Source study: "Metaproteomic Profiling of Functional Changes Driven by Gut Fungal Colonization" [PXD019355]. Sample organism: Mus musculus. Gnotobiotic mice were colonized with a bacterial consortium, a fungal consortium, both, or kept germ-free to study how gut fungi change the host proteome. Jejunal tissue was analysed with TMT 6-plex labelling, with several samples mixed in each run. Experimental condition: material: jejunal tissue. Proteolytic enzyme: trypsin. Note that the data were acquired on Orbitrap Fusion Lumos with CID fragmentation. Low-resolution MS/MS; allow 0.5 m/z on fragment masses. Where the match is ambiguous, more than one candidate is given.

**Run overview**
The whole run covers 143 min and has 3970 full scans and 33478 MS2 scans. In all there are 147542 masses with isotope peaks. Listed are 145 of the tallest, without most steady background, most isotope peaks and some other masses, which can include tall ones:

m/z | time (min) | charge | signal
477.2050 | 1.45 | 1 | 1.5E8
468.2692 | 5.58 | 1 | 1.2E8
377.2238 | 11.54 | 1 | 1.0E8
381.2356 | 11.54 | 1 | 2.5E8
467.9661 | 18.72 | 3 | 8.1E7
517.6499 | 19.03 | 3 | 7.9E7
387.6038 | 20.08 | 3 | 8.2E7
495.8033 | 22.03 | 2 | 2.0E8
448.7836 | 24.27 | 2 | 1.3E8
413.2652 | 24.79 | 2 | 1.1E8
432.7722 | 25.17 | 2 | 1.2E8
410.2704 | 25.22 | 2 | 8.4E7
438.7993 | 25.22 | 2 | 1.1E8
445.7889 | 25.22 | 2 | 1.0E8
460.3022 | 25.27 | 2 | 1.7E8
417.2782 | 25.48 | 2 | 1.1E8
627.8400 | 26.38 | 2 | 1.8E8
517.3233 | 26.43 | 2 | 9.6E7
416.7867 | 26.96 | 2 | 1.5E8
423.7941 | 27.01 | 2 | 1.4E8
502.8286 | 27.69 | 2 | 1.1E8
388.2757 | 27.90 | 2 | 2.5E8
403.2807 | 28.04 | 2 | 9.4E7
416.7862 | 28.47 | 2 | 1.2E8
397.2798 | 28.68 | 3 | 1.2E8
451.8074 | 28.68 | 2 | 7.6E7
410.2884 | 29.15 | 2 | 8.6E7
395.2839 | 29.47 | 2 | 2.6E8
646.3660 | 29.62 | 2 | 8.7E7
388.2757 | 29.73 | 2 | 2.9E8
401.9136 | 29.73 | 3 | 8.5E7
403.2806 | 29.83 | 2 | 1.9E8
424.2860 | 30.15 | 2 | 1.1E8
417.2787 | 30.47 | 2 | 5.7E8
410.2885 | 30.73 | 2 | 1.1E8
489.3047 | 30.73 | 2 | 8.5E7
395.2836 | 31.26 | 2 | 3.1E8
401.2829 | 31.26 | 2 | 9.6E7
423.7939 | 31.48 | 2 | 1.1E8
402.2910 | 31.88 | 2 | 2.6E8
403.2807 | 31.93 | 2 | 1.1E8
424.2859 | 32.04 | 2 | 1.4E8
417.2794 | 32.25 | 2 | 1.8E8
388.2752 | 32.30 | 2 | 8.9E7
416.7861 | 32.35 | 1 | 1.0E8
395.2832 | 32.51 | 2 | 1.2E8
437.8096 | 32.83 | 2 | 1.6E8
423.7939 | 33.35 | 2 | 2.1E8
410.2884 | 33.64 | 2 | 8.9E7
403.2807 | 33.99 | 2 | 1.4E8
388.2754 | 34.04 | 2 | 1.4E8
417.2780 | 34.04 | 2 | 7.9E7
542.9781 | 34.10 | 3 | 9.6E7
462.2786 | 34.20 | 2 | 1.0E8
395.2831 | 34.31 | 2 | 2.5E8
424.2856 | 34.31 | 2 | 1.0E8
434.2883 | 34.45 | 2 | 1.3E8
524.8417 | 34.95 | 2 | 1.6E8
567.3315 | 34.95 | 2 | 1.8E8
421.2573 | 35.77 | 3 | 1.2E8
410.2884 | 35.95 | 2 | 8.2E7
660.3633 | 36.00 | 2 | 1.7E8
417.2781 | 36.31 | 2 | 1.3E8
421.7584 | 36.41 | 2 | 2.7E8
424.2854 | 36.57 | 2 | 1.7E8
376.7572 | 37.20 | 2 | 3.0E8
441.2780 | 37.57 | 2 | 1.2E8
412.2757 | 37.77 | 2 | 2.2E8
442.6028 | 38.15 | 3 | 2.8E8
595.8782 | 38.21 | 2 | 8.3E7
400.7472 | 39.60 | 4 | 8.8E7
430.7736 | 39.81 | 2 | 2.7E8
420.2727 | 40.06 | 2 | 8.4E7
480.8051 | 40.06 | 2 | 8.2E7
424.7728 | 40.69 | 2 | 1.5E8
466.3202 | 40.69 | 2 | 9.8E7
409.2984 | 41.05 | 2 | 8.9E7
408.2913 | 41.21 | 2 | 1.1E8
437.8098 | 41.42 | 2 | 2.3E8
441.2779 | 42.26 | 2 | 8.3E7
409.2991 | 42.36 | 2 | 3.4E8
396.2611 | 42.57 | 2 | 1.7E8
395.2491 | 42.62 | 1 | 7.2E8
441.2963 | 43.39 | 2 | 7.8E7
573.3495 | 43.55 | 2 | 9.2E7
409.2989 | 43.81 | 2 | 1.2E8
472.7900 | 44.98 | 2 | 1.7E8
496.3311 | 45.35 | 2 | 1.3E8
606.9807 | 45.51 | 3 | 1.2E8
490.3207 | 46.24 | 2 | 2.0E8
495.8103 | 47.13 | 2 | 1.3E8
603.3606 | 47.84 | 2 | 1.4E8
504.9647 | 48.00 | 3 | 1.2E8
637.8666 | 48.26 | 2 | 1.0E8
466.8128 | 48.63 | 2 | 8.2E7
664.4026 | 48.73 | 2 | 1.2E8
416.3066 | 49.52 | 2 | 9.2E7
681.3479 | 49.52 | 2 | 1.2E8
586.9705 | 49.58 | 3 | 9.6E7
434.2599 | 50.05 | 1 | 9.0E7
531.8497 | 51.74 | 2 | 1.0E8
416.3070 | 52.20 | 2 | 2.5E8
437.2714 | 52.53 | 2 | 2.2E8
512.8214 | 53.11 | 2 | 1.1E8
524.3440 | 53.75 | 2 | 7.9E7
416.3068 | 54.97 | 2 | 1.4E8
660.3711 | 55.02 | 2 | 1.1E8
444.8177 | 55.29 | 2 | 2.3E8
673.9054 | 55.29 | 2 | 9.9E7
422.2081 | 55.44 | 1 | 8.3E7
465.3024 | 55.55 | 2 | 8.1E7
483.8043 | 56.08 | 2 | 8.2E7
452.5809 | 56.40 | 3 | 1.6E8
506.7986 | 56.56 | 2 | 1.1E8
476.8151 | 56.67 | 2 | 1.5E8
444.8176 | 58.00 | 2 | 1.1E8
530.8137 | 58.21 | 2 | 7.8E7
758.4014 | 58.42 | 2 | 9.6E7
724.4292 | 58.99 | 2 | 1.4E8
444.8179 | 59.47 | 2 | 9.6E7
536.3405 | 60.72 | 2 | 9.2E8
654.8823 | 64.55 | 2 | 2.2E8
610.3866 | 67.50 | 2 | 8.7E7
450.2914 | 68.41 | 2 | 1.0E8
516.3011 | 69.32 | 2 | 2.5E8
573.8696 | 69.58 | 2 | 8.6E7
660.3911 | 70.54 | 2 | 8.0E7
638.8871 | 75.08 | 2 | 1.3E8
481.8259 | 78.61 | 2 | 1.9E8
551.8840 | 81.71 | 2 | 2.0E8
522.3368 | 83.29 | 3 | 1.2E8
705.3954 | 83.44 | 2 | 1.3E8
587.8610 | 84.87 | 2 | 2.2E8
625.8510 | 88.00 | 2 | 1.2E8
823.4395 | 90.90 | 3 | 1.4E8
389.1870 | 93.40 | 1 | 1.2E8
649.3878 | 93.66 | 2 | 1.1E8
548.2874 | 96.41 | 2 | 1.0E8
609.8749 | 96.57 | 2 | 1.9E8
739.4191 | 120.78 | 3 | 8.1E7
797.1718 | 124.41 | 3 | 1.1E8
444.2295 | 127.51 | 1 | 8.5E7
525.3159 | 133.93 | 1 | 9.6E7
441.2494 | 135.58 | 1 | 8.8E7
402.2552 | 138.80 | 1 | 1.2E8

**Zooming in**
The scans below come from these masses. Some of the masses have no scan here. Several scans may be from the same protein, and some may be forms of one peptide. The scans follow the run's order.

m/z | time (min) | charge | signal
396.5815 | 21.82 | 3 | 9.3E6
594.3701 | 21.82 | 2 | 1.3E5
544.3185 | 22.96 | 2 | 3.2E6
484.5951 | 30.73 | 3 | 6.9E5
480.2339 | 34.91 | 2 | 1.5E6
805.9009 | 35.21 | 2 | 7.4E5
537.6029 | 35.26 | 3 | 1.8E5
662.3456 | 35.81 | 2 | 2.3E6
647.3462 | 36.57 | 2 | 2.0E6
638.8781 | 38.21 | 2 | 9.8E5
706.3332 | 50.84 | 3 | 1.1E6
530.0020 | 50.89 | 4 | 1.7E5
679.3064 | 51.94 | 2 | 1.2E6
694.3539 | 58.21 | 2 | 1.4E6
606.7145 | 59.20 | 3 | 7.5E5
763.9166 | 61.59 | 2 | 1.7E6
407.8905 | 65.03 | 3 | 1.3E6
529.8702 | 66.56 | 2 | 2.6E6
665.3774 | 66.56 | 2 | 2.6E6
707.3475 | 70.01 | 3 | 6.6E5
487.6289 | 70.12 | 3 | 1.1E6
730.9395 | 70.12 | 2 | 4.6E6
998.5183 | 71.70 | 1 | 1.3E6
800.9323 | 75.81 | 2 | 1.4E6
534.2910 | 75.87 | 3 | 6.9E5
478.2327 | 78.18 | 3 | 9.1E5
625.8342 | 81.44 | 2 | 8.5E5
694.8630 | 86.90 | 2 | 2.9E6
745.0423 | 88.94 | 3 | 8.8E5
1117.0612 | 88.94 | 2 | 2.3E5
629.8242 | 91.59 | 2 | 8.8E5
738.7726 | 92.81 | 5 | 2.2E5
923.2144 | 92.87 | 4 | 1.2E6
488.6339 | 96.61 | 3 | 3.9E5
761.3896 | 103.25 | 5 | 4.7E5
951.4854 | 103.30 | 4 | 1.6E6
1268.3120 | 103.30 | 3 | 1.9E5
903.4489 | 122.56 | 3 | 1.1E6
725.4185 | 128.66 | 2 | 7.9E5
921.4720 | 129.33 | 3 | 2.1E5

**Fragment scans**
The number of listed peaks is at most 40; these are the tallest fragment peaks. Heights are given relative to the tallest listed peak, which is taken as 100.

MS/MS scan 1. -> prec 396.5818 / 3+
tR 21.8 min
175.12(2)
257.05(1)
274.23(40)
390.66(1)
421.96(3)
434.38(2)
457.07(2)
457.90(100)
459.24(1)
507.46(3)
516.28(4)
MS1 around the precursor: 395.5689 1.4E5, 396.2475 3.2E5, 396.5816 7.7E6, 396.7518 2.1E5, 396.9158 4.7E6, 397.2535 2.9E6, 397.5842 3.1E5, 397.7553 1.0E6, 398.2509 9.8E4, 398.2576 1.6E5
Putative peptide: (+229.16)-ATALSGLAVR - 0.90
Assignments: 175.12 (y1+); 274.23 (y2+); 457.90 (b8++); 507.46 (b9++)

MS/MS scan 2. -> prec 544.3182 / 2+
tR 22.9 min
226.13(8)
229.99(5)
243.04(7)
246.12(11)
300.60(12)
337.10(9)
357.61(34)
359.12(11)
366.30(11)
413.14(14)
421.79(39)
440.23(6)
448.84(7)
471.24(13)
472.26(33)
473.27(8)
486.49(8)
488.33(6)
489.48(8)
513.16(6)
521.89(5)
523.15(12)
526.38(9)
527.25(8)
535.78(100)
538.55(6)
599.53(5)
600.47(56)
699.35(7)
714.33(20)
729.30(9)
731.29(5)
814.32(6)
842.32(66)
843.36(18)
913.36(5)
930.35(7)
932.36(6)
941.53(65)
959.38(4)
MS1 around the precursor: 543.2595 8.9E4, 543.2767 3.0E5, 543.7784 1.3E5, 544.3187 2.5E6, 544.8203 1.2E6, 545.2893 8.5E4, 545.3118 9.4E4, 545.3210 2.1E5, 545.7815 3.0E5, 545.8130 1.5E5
Putative peptide: (+229.16)-ELQELAR - 0.55 / (+229.16)-IQEELAR - 0.35
Assignments under the best match: 246.12 (y2+); 488.33 (y4+); 472.26 (b2+); 842.32 (b5+); 913.36 (b6+); 471.24 (y4-NH3+); 814.32 (a5+); 359.12 (y3+ or b1+); 729.30 (y6+ or b4+); 473.27 (b2+ M+1); 843.36 (b5+ M+1)

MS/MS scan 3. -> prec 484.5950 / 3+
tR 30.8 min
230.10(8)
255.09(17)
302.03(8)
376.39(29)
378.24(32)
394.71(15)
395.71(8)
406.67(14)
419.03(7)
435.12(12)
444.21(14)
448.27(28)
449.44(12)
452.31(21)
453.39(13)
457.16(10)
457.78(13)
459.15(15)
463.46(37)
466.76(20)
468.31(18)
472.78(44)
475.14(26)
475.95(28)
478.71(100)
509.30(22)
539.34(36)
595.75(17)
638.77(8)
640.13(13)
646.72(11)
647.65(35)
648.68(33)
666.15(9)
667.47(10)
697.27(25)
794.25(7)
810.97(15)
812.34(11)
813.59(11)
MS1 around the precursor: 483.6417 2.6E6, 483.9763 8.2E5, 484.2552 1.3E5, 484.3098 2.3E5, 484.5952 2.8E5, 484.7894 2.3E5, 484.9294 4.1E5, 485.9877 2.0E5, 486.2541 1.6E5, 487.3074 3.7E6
Putative peptide: (+229.16)-AAHMDGTYK(+229.16) - 0.99
Assignments: 376.39 (y1+); 539.34 (y2+); 697.27 (y4+); 509.30 (b3+); 255.09 (b3++); 378.24 (b5++); 457.16 (b7++); 463.46 (y6-H2O++); 448.27 (b7-H2O++); 406.67 (y5++ or b6++); 812.34 (y5+ or b6+); 478.71 (precursor-H2O+++)

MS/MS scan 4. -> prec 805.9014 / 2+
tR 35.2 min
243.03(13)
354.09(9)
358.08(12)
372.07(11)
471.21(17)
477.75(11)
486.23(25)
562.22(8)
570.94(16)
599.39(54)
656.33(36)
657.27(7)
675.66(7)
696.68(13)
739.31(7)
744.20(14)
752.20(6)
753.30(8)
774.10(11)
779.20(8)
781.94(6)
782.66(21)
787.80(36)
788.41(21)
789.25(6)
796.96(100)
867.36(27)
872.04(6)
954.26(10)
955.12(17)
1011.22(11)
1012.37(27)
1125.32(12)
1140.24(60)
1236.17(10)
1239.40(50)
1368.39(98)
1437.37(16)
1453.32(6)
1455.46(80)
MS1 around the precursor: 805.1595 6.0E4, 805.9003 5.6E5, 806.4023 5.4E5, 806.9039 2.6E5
Putative peptide: (+229.16)-QQLGPNSGEVESH - 0.99
Assignments: 243.03 (y2+); 372.07 (y3+); 471.21 (y4+); 744.20 (y7+); 955.12 (y9+); 1012.37 (y10+); 1125.32 (y11+); 358.08 (b1+); 486.23 (b2+); 599.39 (b3+); 656.33 (b4+); 753.30 (b5+); 867.36 (b6+); 954.26 (b7+); 1011.22 (b8+); 1140.24 (b9+); 1239.40 (b10+); 1368.39 (b11+); 1455.46 (b12+); 354.09 (y3-H2O+); 796.96 (precursor-H2O++)

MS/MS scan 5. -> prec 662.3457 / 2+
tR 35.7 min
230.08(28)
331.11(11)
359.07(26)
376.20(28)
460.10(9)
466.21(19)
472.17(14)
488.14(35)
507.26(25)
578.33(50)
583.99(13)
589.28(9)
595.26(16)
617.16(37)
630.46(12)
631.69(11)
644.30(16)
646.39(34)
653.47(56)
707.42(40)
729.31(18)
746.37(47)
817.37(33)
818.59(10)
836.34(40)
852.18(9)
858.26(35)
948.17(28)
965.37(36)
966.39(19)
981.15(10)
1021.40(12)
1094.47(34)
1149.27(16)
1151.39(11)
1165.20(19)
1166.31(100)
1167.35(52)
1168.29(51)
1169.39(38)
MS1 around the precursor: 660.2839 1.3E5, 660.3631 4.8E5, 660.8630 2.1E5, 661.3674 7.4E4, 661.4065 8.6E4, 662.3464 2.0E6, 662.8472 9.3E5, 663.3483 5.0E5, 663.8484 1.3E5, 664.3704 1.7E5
Putative peptide: (+229.16)-EEEEAMK(+229.16) - 0.99
Assignments: 376.20 (y1+); 507.26 (y2+); 578.33 (y3+); 707.42 (y4+); 836.34 (y5+); 965.37 (y6+); 359.07 (b1+); 488.14 (b2+); 617.16 (b3+); 746.37 (b4+); 817.37 (b5+); 948.17 (b6+); 331.11 (a1+); 460.10 (a2+); 589.28 (a3+); 653.47 (precursor-H2O++); 966.39 (y6+ M+1)

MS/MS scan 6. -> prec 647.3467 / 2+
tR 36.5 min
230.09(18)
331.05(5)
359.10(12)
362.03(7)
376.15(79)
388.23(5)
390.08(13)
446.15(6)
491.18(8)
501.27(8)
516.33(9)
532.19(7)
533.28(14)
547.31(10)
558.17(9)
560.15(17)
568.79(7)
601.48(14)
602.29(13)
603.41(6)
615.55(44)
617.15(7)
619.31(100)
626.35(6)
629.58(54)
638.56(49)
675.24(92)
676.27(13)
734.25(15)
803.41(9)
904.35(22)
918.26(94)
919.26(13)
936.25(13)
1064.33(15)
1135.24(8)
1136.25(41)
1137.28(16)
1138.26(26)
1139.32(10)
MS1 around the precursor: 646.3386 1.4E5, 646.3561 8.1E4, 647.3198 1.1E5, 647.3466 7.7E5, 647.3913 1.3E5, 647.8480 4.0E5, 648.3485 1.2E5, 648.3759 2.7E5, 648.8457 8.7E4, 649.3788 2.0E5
Putative peptide: (+229.16)-C(+57.02)GLDQDK(+229.16) - 0.98
Assignments: 376.15 (y1+); 491.18 (y2+); 619.31 (y3+); 734.25 (y4+); 904.35 (y6+); 390.08 (b1+); 560.15 (b3+); 675.24 (b4+); 803.41 (b5+); 918.26 (b6+); 359.10 (y1-NH3+); 362.03 (a1+); 532.19 (a3+); 638.56 (precursor-H2O++); 676.27 (b4+ M+1); 919.26 (b6+ M+1)

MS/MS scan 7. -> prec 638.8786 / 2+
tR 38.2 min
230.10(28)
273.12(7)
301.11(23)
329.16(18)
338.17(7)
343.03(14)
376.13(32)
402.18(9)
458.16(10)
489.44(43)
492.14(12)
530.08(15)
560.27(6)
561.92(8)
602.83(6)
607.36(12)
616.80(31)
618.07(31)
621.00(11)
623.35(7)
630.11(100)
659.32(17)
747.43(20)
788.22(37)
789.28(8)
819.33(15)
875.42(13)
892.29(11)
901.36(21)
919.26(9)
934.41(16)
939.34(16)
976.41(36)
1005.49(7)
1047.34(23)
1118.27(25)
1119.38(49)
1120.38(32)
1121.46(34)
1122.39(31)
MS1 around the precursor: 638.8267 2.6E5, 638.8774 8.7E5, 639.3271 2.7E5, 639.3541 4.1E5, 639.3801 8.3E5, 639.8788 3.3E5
Putative peptide: (+229.16)-ATQEELK(+229.16) - 0.99
Assignments: 376.13 (y1+); 489.44 (y2+); 618.07 (y3+); 747.43 (y4+); 875.42 (y5+); 976.41 (y6+); 301.11 (b1+); 402.18 (b2+); 530.08 (b3+); 659.32 (b4+); 788.22 (b5+); 901.36 (b6+); 273.12 (a1+); 630.11 (precursor-H2O++); 789.28 (b5+ M+1)

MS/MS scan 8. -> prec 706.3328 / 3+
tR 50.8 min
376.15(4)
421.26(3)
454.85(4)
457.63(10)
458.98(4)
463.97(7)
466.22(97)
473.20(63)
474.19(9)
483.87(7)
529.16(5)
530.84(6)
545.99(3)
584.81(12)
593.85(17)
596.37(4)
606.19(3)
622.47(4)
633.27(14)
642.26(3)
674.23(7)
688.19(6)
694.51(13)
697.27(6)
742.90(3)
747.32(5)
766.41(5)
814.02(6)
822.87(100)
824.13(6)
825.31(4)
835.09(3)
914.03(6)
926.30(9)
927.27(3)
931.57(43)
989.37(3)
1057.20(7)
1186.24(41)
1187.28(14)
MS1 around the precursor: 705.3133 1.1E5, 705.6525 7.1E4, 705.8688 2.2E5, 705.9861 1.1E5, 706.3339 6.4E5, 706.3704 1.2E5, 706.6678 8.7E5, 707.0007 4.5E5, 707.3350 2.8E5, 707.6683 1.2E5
Putative peptide: (+229.16)-AYGTGSC(+57.02)MEPSNC(+57.02)PK(+229.16) - 0.99
Assignments: 376.15 (y1+); 473.20 (y2+); 633.27 (y3+); 747.32 (y4+); 931.57 (y6+); 466.22 (y6++); 530.84 (y7++); 596.37 (y8++); 766.41 (b6+); 926.30 (b7+); 1057.20 (b8+); 529.16 (b8++); 1186.24 (b9+); 593.85 (b9++); 642.26 (b10++); 742.90 (b12++); 822.87 (b13++); 584.81 (b9-H2O++); 474.19 (y2+ M+1); 927.27 (b7+ M+1); 1187.28 (b9+ M+1)

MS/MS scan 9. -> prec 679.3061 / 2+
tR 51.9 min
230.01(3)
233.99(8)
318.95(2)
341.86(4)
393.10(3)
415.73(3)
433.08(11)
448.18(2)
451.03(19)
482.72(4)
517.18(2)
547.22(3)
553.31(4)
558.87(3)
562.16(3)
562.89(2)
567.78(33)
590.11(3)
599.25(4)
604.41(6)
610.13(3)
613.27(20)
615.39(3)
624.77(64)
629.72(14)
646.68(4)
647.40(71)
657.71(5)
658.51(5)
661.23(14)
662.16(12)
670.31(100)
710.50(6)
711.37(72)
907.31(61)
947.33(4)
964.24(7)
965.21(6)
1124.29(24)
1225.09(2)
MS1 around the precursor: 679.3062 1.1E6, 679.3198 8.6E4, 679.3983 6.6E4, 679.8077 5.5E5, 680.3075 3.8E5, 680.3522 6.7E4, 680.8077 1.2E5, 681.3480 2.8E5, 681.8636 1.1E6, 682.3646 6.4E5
Putative peptide: (+229.16)-YC(+57.02)GTPVGC(+57.02)TN - 0.99
Assignments: 233.99 (y2+); 451.03 (y4+); 647.40 (y6+); 393.10 (b1+); 553.31 (b2+); 610.13 (b3+); 711.37 (b4+); 907.31 (b6+); 964.24 (b7+); 1124.29 (b8+); 433.08 (y4-H2O+); 670.31 (precursor-H2O++)

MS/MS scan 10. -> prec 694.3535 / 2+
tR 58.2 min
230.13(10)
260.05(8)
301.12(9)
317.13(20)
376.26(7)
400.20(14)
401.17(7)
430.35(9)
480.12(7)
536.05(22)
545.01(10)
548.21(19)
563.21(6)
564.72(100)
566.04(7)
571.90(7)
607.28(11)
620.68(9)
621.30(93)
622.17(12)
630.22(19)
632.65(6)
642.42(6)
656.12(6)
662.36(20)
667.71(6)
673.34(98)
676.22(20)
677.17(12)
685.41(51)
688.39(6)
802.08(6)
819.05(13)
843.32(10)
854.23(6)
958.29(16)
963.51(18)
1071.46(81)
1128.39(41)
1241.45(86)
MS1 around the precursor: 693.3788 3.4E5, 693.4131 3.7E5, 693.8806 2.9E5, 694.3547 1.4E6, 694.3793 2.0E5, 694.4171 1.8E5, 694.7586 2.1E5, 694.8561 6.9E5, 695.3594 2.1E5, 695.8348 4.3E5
Putative peptide: (+229.16)-NAGNEQDLGIQ - 0.98
Assignments: 260.05 (y2+); 317.13 (y3+); 430.35 (y4+); 545.01 (y5+); 673.34 (y6+); 802.08 (y7+); 843.32 (b6+); 958.29 (b7+); 1071.46 (b8+); 1128.39 (b9+); 1241.45 (b10+); 656.12 (y6-NH3+); 685.41 (precursor-H2O++)

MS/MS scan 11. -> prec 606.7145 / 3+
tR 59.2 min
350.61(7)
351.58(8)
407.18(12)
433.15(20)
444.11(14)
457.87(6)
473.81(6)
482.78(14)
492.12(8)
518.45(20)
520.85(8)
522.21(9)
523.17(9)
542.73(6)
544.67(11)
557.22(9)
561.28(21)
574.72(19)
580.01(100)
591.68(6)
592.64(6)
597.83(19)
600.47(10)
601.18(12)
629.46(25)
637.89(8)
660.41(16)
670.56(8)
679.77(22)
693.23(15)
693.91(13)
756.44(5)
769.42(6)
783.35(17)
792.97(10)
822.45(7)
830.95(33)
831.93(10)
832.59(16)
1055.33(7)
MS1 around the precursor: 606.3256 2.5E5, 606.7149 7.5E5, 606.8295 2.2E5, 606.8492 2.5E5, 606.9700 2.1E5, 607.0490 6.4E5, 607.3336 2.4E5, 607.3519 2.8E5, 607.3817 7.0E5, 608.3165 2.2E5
Putative peptide: (+229.16)-K(+229.16)LITEDVQGK(+229.16) - 0.99
Assignments: 433.15 (y2+); 561.28 (y3+); 660.41 (y4+); 350.61 (b2++); 407.18 (b3++); 457.87 (b4++); 522.21 (b5++); 580.01 (b6++); 629.46 (b7++); 693.23 (b8++)

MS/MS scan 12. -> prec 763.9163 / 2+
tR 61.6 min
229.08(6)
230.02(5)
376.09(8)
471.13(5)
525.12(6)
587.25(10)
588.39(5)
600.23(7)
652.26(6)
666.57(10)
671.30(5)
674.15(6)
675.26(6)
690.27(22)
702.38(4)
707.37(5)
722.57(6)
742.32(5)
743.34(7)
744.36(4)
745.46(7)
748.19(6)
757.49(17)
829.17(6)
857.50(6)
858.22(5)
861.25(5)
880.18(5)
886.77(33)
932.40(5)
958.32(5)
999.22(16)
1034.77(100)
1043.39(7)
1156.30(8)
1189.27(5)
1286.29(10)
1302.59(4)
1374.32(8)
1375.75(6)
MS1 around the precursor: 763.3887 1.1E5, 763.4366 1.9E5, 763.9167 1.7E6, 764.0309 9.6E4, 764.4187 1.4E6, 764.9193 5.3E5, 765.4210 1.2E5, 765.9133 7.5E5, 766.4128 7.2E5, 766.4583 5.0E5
Putative peptide: none found

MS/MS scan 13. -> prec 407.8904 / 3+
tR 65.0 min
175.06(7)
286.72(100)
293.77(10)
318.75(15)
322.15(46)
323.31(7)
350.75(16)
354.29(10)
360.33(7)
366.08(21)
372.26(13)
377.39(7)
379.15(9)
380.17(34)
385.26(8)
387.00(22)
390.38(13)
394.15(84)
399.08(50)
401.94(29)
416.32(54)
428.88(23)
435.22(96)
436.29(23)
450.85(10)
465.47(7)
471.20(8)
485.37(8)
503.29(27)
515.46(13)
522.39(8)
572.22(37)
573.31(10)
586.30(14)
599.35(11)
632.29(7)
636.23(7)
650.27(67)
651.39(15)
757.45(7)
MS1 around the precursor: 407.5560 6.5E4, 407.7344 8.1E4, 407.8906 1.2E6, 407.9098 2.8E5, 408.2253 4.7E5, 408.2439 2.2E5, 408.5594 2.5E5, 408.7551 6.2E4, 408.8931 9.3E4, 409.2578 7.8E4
Putative peptide: (+229.16)-ADSFHIFR - 0.99
Assignments: 175.06 (y1+); 322.15 (y2+); 435.22 (y3+); 572.22 (y4+); 286.72 (y4++); 360.33 (y5++); 416.32 (b2+); 503.29 (b3+); 650.27 (b4+); 394.15 (b5++); 450.85 (b6++); 632.29 (b4-H2O+); 385.26 (b5-H2O++); 515.46 (b7-H2O++); 401.94 (precursor-H2O+++); 436.29 (y3+ M+1); 573.31 (y4+ M+1); 651.39 (b4+ M+1)

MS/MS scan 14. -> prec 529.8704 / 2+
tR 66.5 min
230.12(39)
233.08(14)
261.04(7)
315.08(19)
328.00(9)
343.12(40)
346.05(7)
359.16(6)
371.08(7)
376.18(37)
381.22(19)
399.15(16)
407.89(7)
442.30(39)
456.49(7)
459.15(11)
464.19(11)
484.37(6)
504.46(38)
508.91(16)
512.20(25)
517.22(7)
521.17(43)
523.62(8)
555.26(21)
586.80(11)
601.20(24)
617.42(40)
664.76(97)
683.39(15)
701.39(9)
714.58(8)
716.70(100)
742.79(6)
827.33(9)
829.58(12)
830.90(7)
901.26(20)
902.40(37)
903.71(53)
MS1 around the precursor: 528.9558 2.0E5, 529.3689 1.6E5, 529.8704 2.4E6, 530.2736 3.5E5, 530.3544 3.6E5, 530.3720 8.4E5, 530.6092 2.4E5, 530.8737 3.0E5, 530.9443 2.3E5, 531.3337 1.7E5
Putative peptide: unassigned

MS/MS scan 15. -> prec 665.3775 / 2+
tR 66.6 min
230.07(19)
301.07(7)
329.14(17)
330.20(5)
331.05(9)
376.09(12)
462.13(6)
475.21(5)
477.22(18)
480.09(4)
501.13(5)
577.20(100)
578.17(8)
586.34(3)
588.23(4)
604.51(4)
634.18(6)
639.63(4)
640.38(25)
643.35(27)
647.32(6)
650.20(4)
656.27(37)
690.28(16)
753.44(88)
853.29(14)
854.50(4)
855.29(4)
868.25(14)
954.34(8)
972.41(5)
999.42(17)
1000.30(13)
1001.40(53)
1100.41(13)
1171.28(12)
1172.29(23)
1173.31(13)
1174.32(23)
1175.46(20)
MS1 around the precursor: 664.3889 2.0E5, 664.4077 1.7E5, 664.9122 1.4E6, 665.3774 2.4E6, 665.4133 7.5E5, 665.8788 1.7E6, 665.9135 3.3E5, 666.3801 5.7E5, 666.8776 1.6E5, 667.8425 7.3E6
Putative peptide: (+229.16)-TMDIYTK(+229.16) - 0.99
Assignments: 376.09 (y1+); 477.22 (y2+); 640.38 (y3+); 753.44 (y4+); 868.25 (y5+); 999.42 (y6+); 331.05 (b1+); 462.13 (b2+); 577.20 (b3+); 690.28 (b4+); 853.29 (b5+); 954.34 (b6+); 656.27 (precursor-H2O++); 578.17 (b3+ M+1); 1000.30 (y6+ M+1)

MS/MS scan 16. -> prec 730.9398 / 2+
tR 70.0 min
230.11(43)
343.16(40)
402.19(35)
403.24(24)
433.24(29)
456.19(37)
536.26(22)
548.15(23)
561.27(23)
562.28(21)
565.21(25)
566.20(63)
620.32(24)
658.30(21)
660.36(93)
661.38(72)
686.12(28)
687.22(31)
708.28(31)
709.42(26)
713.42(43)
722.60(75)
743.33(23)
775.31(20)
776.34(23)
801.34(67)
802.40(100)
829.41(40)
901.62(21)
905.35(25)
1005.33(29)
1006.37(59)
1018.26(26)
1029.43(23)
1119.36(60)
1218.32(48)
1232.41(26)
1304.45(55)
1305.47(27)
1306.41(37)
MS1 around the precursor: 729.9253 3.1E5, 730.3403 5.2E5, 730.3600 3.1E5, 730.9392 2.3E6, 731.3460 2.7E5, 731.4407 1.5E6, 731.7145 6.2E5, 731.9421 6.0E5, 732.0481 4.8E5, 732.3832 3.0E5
Against scan 11, the neutral mass is about 357.26 Da lighter. Shared peaks include scan 11's y2+, y3+ and y4+.
Putative peptide: (+229.16)-LITEDVQGK(+229.16) - 0.99
Assignments: 433.24 (y2+); 561.27 (y3+); 660.36 (y4+); 775.31 (y5+); 1005.33 (y7+); 343.16 (b1+); 456.19 (b2+); 801.34 (b5+); 658.30 (a4+)

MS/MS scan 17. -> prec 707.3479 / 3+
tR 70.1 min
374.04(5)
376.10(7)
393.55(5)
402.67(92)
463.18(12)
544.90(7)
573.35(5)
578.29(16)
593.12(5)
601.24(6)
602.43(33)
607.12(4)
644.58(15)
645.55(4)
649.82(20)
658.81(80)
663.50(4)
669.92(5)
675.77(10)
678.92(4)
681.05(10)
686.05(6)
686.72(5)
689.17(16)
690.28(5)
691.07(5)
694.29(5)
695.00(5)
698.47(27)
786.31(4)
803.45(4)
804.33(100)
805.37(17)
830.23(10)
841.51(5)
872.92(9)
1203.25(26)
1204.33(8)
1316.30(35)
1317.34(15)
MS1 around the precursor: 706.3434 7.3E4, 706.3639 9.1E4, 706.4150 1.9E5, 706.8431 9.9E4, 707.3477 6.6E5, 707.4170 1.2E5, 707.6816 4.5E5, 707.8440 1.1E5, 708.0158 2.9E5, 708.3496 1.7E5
Putative peptide: (+229.16)-DLDAGEEEDIPEDSK(+229.16) - 0.99
Assignments: 376.10 (y1+); 463.18 (y2+); 578.29 (y3+); 804.33 (y5+); 402.67 (y5++); 573.35 (b3+); 830.23 (b6+); 544.90 (b8++); 1203.25 (b9+); 602.43 (b9++); 1316.30 (b10+); 658.81 (b10++); 872.92 (b14++); 689.17 (y4-H2O+); 786.31 (y5-H2O+); 593.12 (b9-H2O++); 649.82 (b10-H2O++); 698.47 (b11-H2O++); 805.37 (y5+ M+1); 1204.33 (b9+ M+1); 1317.34 (b10+ M+1)

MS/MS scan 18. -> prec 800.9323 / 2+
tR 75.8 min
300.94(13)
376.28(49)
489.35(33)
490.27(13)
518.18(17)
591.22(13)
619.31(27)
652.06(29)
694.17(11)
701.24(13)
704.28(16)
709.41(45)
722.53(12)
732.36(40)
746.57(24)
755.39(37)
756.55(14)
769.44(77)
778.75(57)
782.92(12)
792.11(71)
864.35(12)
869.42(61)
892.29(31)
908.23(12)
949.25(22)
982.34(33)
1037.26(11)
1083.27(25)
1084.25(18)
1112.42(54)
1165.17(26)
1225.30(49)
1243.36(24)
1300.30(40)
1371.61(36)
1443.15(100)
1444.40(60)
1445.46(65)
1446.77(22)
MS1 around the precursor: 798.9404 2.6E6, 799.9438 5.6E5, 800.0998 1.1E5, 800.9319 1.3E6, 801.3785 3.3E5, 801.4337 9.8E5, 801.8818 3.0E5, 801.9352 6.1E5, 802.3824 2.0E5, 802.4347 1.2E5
Putative peptide: (+229.16)-AGC(+57.02)TLC(+57.02)GYLK(+229.16) - 0.99
Assignments: 376.28 (y1+); 489.35 (y2+); 652.06 (y3+); 709.41 (y4+); 869.42 (y5+); 982.34 (y6+); 1083.27 (y7+); 1243.36 (y8+); 1300.30 (y9+); 300.94 (b1+); 518.18 (b3+); 619.31 (b4+); 732.36 (b5+); 892.29 (b6+); 949.25 (b7+); 1112.42 (b8+); 1225.30 (b9+); 591.22 (a4+); 704.28 (a5+); 864.35 (a6+); 792.11 (precursor-H2O++); 1084.25 (y7+ M+1)

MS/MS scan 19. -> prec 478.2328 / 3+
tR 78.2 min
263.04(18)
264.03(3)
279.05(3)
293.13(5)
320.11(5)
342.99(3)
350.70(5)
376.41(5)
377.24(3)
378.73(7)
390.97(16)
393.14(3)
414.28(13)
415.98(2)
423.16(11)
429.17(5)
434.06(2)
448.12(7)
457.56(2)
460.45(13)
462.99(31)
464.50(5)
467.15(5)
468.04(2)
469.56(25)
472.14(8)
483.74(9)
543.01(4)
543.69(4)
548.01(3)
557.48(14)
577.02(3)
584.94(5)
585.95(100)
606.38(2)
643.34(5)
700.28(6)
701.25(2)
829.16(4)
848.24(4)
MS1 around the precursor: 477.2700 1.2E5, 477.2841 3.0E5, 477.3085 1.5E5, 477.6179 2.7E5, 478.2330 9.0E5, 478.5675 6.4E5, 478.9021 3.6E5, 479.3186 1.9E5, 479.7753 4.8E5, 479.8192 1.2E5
Putative peptide: (+229.16)-AFHDEHFGPF - 0.99
Assignments: 263.04 (y2+); 320.11 (y3+); 467.15 (y4+); 848.24 (y7+); 448.12 (b2+); 293.13 (b3++); 700.28 (b4+); 483.74 (b6++); 557.48 (b7++); 585.95 (b8++); 390.97 (b8+++); 423.16 (b9+++); 472.14 (precursor-H2O+++); 701.25 (b4+ M+1)

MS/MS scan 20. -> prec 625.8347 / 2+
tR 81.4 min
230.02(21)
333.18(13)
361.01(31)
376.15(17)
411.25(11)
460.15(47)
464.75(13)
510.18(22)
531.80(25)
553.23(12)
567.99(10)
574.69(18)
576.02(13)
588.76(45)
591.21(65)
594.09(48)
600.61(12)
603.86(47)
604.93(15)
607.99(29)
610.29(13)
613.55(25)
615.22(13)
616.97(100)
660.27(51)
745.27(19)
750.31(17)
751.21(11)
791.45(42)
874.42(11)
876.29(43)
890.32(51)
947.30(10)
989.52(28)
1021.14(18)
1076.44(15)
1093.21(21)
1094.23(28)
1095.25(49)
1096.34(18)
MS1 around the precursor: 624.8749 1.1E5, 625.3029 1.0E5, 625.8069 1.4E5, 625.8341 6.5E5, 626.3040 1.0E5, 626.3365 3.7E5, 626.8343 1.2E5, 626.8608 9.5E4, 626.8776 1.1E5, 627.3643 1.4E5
Putative peptide: (+229.16)-MVMPGMISR - 0.99
Assignments: 660.27 (y6+); 791.45 (y7+); 890.32 (y8+); 361.01 (b1+); 460.15 (b2+); 591.21 (b3+); 745.27 (b5+); 876.29 (b6+); 989.52 (b7+); 1076.44 (b8+); 333.18 (a1+); 616.97 (precursor-H2O++)

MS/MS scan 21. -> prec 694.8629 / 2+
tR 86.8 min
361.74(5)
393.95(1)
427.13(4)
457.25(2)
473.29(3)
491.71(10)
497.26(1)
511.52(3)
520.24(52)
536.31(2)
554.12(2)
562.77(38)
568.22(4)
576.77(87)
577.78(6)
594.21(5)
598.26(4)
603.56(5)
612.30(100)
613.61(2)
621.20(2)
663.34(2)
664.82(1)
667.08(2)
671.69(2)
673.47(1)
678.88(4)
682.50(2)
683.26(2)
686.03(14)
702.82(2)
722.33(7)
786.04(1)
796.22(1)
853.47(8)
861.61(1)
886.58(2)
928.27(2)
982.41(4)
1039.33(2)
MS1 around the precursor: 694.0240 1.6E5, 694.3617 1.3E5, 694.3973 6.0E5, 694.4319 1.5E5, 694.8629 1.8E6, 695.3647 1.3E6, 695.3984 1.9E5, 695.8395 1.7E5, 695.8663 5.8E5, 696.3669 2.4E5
Putative peptide: (+229.16)-LNHQMEGLAF - 0.99
Assignments: 536.31 (y5+); 594.21 (b3+); 722.33 (b4+); 853.47 (b5+); 982.41 (b6+); 491.71 (b6++); 1039.33 (b7+); 520.24 (b7++); 576.77 (b8++); 612.30 (b9++); 686.03 (precursor-H2O++)

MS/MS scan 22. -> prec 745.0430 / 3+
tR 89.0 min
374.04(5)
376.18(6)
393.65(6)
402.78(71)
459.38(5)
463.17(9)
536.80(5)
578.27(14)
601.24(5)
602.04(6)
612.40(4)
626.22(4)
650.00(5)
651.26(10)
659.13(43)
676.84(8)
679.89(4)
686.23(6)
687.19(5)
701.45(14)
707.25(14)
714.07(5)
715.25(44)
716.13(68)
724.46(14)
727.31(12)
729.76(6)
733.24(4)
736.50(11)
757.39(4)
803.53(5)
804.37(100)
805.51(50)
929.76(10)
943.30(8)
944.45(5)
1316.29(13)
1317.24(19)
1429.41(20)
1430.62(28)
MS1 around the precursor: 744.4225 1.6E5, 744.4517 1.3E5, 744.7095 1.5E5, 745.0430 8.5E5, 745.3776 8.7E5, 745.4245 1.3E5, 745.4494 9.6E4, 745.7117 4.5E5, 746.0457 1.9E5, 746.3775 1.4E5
Relative to scan 17, the neutral mass is about 113.09 Da heavier. The peaks in common include scan 17's y1+, y2+, y3+, y5+ and y5++. Moved by the same mass, divided by the ion's charge: scan 17's b3+ to 686.23 (b4+ here), b6+ to 943.30 (b7+ here), b8++ to 601.24 (b9++ here), b9+ to 1316.29 (b10+ here), b9++ to 659.13 (b10++ here).
Putative peptide: (+229.16)-IDLDAGEEEDIPEDSK(+229.16) - 0.99
Assignments: 376.18 (y1+); 463.17 (y2+); 578.27 (y3+); 707.25 (y4+); 804.37 (y5+); 402.78 (y5++); 459.38 (y6++); 686.23 (b4+); 757.39 (b5+); 943.30 (b7+); 536.80 (b8++); 601.24 (b9++); 1316.29 (b10+); 659.13 (b10++); 1429.41 (b11+); 715.25 (b11++); 929.76 (b15++); 701.45 (y10-H2O++); 729.76 (y11-H2O++); 805.51 (y5+ M+1); 944.45 (b7+ M+1)

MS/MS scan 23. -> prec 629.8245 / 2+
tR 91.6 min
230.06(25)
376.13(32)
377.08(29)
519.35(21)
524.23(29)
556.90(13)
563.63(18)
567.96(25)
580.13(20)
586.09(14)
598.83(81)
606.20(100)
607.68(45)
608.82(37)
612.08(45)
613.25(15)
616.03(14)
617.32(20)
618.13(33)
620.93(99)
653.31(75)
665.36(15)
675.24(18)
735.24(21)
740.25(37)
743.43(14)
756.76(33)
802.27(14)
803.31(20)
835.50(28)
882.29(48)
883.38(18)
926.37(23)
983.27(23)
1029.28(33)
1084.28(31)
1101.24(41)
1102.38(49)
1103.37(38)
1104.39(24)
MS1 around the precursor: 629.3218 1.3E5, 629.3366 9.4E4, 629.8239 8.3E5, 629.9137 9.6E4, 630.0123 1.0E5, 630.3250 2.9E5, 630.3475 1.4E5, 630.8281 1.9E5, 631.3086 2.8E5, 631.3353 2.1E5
Putative peptide: (+229.16)-FFESWGTR - 0.99
Assignments: 519.35 (y4+); 606.20 (y5+); 735.24 (y6+); 882.29 (y7+); 377.08 (b1+); 524.23 (b2+); 653.31 (b3+); 740.25 (b4+); 926.37 (b5+); 983.27 (b6+); 1084.28 (b7+); 620.93 (precursor-H2O++); 883.38 (y7+ M+1)

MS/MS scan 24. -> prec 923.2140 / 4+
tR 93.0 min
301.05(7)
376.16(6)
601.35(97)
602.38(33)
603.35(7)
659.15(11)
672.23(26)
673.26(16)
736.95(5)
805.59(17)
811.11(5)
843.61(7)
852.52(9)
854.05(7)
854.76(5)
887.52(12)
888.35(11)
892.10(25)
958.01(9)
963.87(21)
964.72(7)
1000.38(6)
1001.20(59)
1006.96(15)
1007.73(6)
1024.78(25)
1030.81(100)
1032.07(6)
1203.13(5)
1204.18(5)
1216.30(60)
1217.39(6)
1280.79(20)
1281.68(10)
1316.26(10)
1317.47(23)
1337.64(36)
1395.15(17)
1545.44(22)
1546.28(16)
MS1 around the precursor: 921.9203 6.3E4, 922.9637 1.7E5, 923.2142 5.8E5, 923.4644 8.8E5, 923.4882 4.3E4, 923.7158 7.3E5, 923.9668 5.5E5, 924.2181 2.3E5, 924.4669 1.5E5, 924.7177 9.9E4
Putative peptide: (+229.16)-DLDAGEEEDIPEDSK(+229.16)DTIEIDTEAPQK(+229.16) - 0.90
Assignments: 376.16 (y1+); 601.35 (y3+); 301.05 (y3++); 672.23 (y4+); 1316.26 (b10+); 1216.30 (b18++); 1280.79 (b19++); 1337.64 (b20++); 1395.15 (b21++); 1545.44 (b24++); 1000.38 (y7-NH3+); 602.38 (y3+ M+1)

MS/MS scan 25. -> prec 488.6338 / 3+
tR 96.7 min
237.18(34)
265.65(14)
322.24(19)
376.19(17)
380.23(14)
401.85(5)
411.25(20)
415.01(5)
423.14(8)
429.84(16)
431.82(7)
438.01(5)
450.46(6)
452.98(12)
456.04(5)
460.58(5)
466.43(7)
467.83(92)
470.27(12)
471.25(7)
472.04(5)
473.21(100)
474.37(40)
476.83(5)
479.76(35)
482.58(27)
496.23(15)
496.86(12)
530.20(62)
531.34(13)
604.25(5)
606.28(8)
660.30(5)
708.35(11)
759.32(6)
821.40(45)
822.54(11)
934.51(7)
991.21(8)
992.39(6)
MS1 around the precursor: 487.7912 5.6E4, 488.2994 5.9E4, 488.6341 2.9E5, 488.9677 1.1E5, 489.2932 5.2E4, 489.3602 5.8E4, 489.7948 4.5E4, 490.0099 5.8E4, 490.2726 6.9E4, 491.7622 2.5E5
Putative peptide: (+229.16)-YDSLLLGPK(+229.16) - 0.99
Assignments: 376.19 (y1+); 473.21 (y2+); 237.18 (y2++); 530.20 (y3+); 265.65 (y3++); 322.24 (y4++); 708.35 (b4+); 821.40 (b5+); 411.25 (b5++); 934.51 (b6+); 467.83 (b6++); 496.23 (b7++); 470.27 (y7-NH3++ or y7-H2O++); 482.58 (precursor-H2O+++); 474.37 (y2+ M+1); 531.34 (y3+ M+1); 822.54 (b5+ M+1)

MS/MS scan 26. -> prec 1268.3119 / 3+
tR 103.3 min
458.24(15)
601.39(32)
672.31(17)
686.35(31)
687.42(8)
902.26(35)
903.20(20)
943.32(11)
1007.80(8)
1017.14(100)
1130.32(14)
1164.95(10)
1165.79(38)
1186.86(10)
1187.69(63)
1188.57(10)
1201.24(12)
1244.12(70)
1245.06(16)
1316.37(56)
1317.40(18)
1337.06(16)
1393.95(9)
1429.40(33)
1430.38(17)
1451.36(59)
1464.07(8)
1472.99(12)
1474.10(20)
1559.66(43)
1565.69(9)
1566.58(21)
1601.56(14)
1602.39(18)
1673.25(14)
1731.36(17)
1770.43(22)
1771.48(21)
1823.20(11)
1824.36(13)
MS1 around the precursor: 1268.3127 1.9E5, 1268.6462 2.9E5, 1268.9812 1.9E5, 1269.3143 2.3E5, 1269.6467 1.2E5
Against scan 24, the neutral mass is about 113.09 Da heavier. Shared peaks include scan 24's y3+ and y4+. Moved by the same mass, divided by the ion's charge: scan 24's b10+ to 1429.40 (b11+ here), b19++ to 1337.06 (b20++ here), b20++ to 1393.95 (b21++ here), b21++ to 1451.36 (b22++ here), b24++ to 1601.56 (b25++ here).
Putative peptide: (+229.16)-IDLDAGEEEDIPEDSK(+229.16)DTIEIDTEAPQK(+229.16) - 0.90
Assignments: 601.39 (y3+); 672.31 (y4+); 902.26 (y6+); 1130.32 (y8+); 1187.69 (y17++); 1244.12 (y18++); 1559.66 (y24++); 1673.25 (y26++); 458.24 (b2+); 686.35 (b4+); 943.32 (b7+); 1201.24 (b9+); 1316.37 (b10+); 1429.40 (b11+); 1770.43 (b14+); 1165.79 (b17++); 1337.06 (b20++); 1393.95 (b21++); 1451.36 (b22++); 1566.58 (b24++); 1601.56 (b25++); 1007.80 (y14-H2O++); 1017.14 (y14++ or y7+); 687.42 (b4+ M+1); 903.20 (y6+ M+1); 1317.40 (b10+ M+1); 1430.38 (b11+ M+1); 1771.48 (b14+ M+1)

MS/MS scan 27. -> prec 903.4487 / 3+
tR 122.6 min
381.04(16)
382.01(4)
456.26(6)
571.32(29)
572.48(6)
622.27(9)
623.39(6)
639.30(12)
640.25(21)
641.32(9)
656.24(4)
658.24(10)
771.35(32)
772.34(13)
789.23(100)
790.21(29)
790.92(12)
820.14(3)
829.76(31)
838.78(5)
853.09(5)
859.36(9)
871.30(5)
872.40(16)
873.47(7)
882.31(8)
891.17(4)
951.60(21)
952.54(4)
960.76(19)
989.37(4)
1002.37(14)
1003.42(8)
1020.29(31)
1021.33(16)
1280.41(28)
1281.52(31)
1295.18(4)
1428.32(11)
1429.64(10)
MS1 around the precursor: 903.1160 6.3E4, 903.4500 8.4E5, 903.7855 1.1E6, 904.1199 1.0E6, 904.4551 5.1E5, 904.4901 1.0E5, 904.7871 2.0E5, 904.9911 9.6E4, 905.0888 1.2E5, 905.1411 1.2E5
Putative peptide: (+229.16)-LLDSLEPPGEPGPSTSIPENDTVD - 0.90
Assignments: 789.23 (y7+); 989.37 (y9+); 1428.32 (y14+); 456.26 (b2+); 571.32 (b3+); 658.24 (b4+); 771.35 (b5+); 1280.41 (b10+); 960.76 (b17++); 640.25 (b4-H2O+); 882.31 (b6-H2O+); 951.60 (b17-H2O++); 872.40 (a6+); 572.48 (b3+ M+1); 641.32 (b4-H2O+ M+1); 772.34 (b5+ M+1); 790.21 (y7+ M+1)

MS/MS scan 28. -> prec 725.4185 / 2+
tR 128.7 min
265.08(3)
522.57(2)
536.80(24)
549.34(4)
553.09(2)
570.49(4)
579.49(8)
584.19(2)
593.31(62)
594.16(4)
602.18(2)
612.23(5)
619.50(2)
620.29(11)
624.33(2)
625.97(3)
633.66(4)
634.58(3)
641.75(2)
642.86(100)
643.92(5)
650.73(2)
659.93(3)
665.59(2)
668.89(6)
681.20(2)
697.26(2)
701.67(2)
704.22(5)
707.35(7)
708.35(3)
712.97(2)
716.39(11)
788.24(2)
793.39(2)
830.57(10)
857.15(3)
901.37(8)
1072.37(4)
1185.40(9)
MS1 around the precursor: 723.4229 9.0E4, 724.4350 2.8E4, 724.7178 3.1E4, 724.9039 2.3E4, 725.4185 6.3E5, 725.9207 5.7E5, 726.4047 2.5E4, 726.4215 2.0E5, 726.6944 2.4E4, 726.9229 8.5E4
Putative peptide: (+229.16)-NYLPAINGIVF - 0.85 / another sequence or form - 0.15
Assignments: 265.08 (y2+); 549.34 (y5+); 830.57 (y8+); 620.29 (b3+); 788.24 (b5+); 901.37 (b6+); 1072.37 (b8+); 1185.40 (b9+); 716.39 (precursor-H2O++)

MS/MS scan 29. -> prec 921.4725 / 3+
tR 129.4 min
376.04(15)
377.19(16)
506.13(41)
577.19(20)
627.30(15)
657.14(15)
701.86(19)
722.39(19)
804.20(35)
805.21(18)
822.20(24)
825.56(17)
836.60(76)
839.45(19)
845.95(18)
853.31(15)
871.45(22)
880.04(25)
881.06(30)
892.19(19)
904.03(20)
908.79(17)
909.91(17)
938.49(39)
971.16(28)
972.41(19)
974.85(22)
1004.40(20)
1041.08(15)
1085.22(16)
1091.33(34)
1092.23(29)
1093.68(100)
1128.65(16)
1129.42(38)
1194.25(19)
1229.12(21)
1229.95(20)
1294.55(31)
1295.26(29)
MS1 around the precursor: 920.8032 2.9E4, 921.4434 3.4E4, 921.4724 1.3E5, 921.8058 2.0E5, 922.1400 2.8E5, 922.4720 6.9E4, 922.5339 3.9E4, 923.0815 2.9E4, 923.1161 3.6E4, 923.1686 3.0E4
Putative peptide: (+229.16)-VAPNDLVFDGWDISSLNLAEAMR - 0.90
Assignments: 377.19 (y3+); 506.13 (y4+); 577.19 (y5+); 804.20 (y7+); 1004.40 (y9+); 1091.33 (y10+); 938.49 (b7+); 722.39 (b11++); 836.60 (b13++); 880.04 (b14++); 1093.68 (b18++); 1129.42 (b19++); 1229.12 (b21++); 1294.55 (b22++); 904.03 (y16-H2O++); 839.45 (y15++ or b6+); 805.21 (y7+ M+1); 1092.23 (y10+ M+1)

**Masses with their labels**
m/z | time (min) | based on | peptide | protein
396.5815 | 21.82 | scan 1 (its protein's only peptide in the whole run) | (+229.16)-ATALSGLAVR | Smim10l3 (rests on one peptide)
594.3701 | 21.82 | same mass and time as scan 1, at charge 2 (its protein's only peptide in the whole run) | (+229.16)-ATALSGLAVR | Smim10l3 (rests on one peptide)
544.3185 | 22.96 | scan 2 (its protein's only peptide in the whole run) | (+229.16)-ELQELAR (uncertain) | Txndc11, if the peptide is right (rests on one peptide)
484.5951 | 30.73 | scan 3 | (+229.16)-AAHMDGTYK(+229.16) | Tmed2
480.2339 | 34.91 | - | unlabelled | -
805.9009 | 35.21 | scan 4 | (+229.16)-QQLGPNSGEVESH | Apoa4
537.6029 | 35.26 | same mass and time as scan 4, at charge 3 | (+229.16)-QQLGPNSGEVESH | Apoa4
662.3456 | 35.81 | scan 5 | (+229.16)-EEEEAMK(+229.16) | Slc5a1
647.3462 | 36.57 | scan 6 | (+229.16)-C(+57.02)GLDQDK(+229.16) | Slc5a1
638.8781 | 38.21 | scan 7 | (+229.16)-ATQEELK(+229.16) | Dnaja1
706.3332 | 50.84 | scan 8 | (+229.16)-AYGTGSC(+57.02)MEPSNC(+57.02)PK(+229.16) | Slc5a1
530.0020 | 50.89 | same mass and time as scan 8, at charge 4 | (+229.16)-AYGTGSC(+57.02)MEPSNC(+57.02)PK(+229.16) | Slc5a1
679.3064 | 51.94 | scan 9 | (+229.16)-YC(+57.02)GTPVGC(+57.02)TN | Slc5a1
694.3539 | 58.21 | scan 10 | (+229.16)-NAGNEQDLGIQ | Ctnna1
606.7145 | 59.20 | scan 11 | (+229.16)-K(+229.16)LITEDVQGK(+229.16) | Rps3a
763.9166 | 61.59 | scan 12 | unlabelled | -
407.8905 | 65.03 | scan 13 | (+229.16)-ADSFHIFR | Slc5a1
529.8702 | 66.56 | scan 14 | unlabelled | -
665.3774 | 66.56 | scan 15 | (+229.16)-TMDIYTK(+229.16) | Slc5a1
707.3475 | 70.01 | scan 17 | (+229.16)-DLDAGEEEDIPEDSK(+229.16) | Slc5a1
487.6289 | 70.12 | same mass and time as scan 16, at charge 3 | (+229.16)-LITEDVQGK(+229.16) | Rps3a
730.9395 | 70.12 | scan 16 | (+229.16)-LITEDVQGK(+229.16) | Rps3a
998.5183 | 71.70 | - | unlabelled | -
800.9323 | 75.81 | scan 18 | (+229.16)-AGC(+57.02)TLC(+57.02)GYLK(+229.16) | a variant or close relative of Slc5a1
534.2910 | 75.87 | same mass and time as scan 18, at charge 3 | (+229.16)-AGC(+57.02)TLC(+57.02)GYLK(+229.16) | a variant or close relative of Slc5a1
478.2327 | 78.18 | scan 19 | (+229.16)-AFHDEHFGPF | Npc1l1
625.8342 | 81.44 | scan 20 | (+229.16)-MVMPGMISR | Slc5a1 (or a close relative)
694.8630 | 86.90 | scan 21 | (+229.16)-LNHQMEGLAF | Apoa4
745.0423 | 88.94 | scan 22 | (+229.16)-IDLDAGEEEDIPEDSK(+229.16) | Slc5a1
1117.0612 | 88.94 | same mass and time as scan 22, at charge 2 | (+229.16)-IDLDAGEEEDIPEDSK(+229.16) | Slc5a1
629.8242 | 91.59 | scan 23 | (+229.16)-FFESWGTR | Npc1l1
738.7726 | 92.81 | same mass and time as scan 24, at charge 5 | (+229.16)-DLDAGEEEDIPEDSK(+229.16)DTIEIDTEAPQK(+229.16) | Slc5a1
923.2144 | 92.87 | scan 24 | (+229.16)-DLDAGEEEDIPEDSK(+229.16)DTIEIDTEAPQK(+229.16) | Slc5a1
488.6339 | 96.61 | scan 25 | (+229.16)-YDSLLLGPK(+229.16) | Npc1l1
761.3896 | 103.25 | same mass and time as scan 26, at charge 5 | (+229.16)-IDLDAGEEEDIPEDSK(+229.16)DTIEIDTEAPQK(+229.16) | Slc5a1
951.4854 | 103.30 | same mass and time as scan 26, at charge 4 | (+229.16)-IDLDAGEEEDIPEDSK(+229.16)DTIEIDTEAPQK(+229.16) | Slc5a1
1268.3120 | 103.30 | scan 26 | (+229.16)-IDLDAGEEEDIPEDSK(+229.16)DTIEIDTEAPQK(+229.16) | Slc5a1
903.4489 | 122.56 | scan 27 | (+229.16)-LLDSLEPPGEPGPSTSIPENDTVD | Tfg
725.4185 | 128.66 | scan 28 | (+229.16)-NYLPAINGIVF | Sar1b (or a close relative)
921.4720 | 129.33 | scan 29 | (+229.16)-VAPNDLVFDGWDISSLNLAEAMR | Isyna1

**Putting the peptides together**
- Scans 4 and 21: 2 peptides of Apolipoprotein A-IV (Apoa4, P06728). These scans cover residues 234-243 and 327-339 of its 395 residues.
- Scans 5, 6, 8, 9, 13, 15, 17, 18, 20, 22, 24 and 26: 12 peptides of Sodium/glucose cotransporter 1 (Slc5a1, Q8C3K6) or of its close relatives.
- Scans 11 and 16: 2 peptides of Small ribosomal subunit protein eS1 (Rps3a, P97351). These scans cover residues 85-94 of its 264 residues.
- Scans 19, 23 and 25: 3 peptides of NPC1-like intracellular cholesterol transporter 1 (Npc1l1, Q6T3U4). These scans cover residues 340-347, 395-404 and 422-430 of its 1333 residues.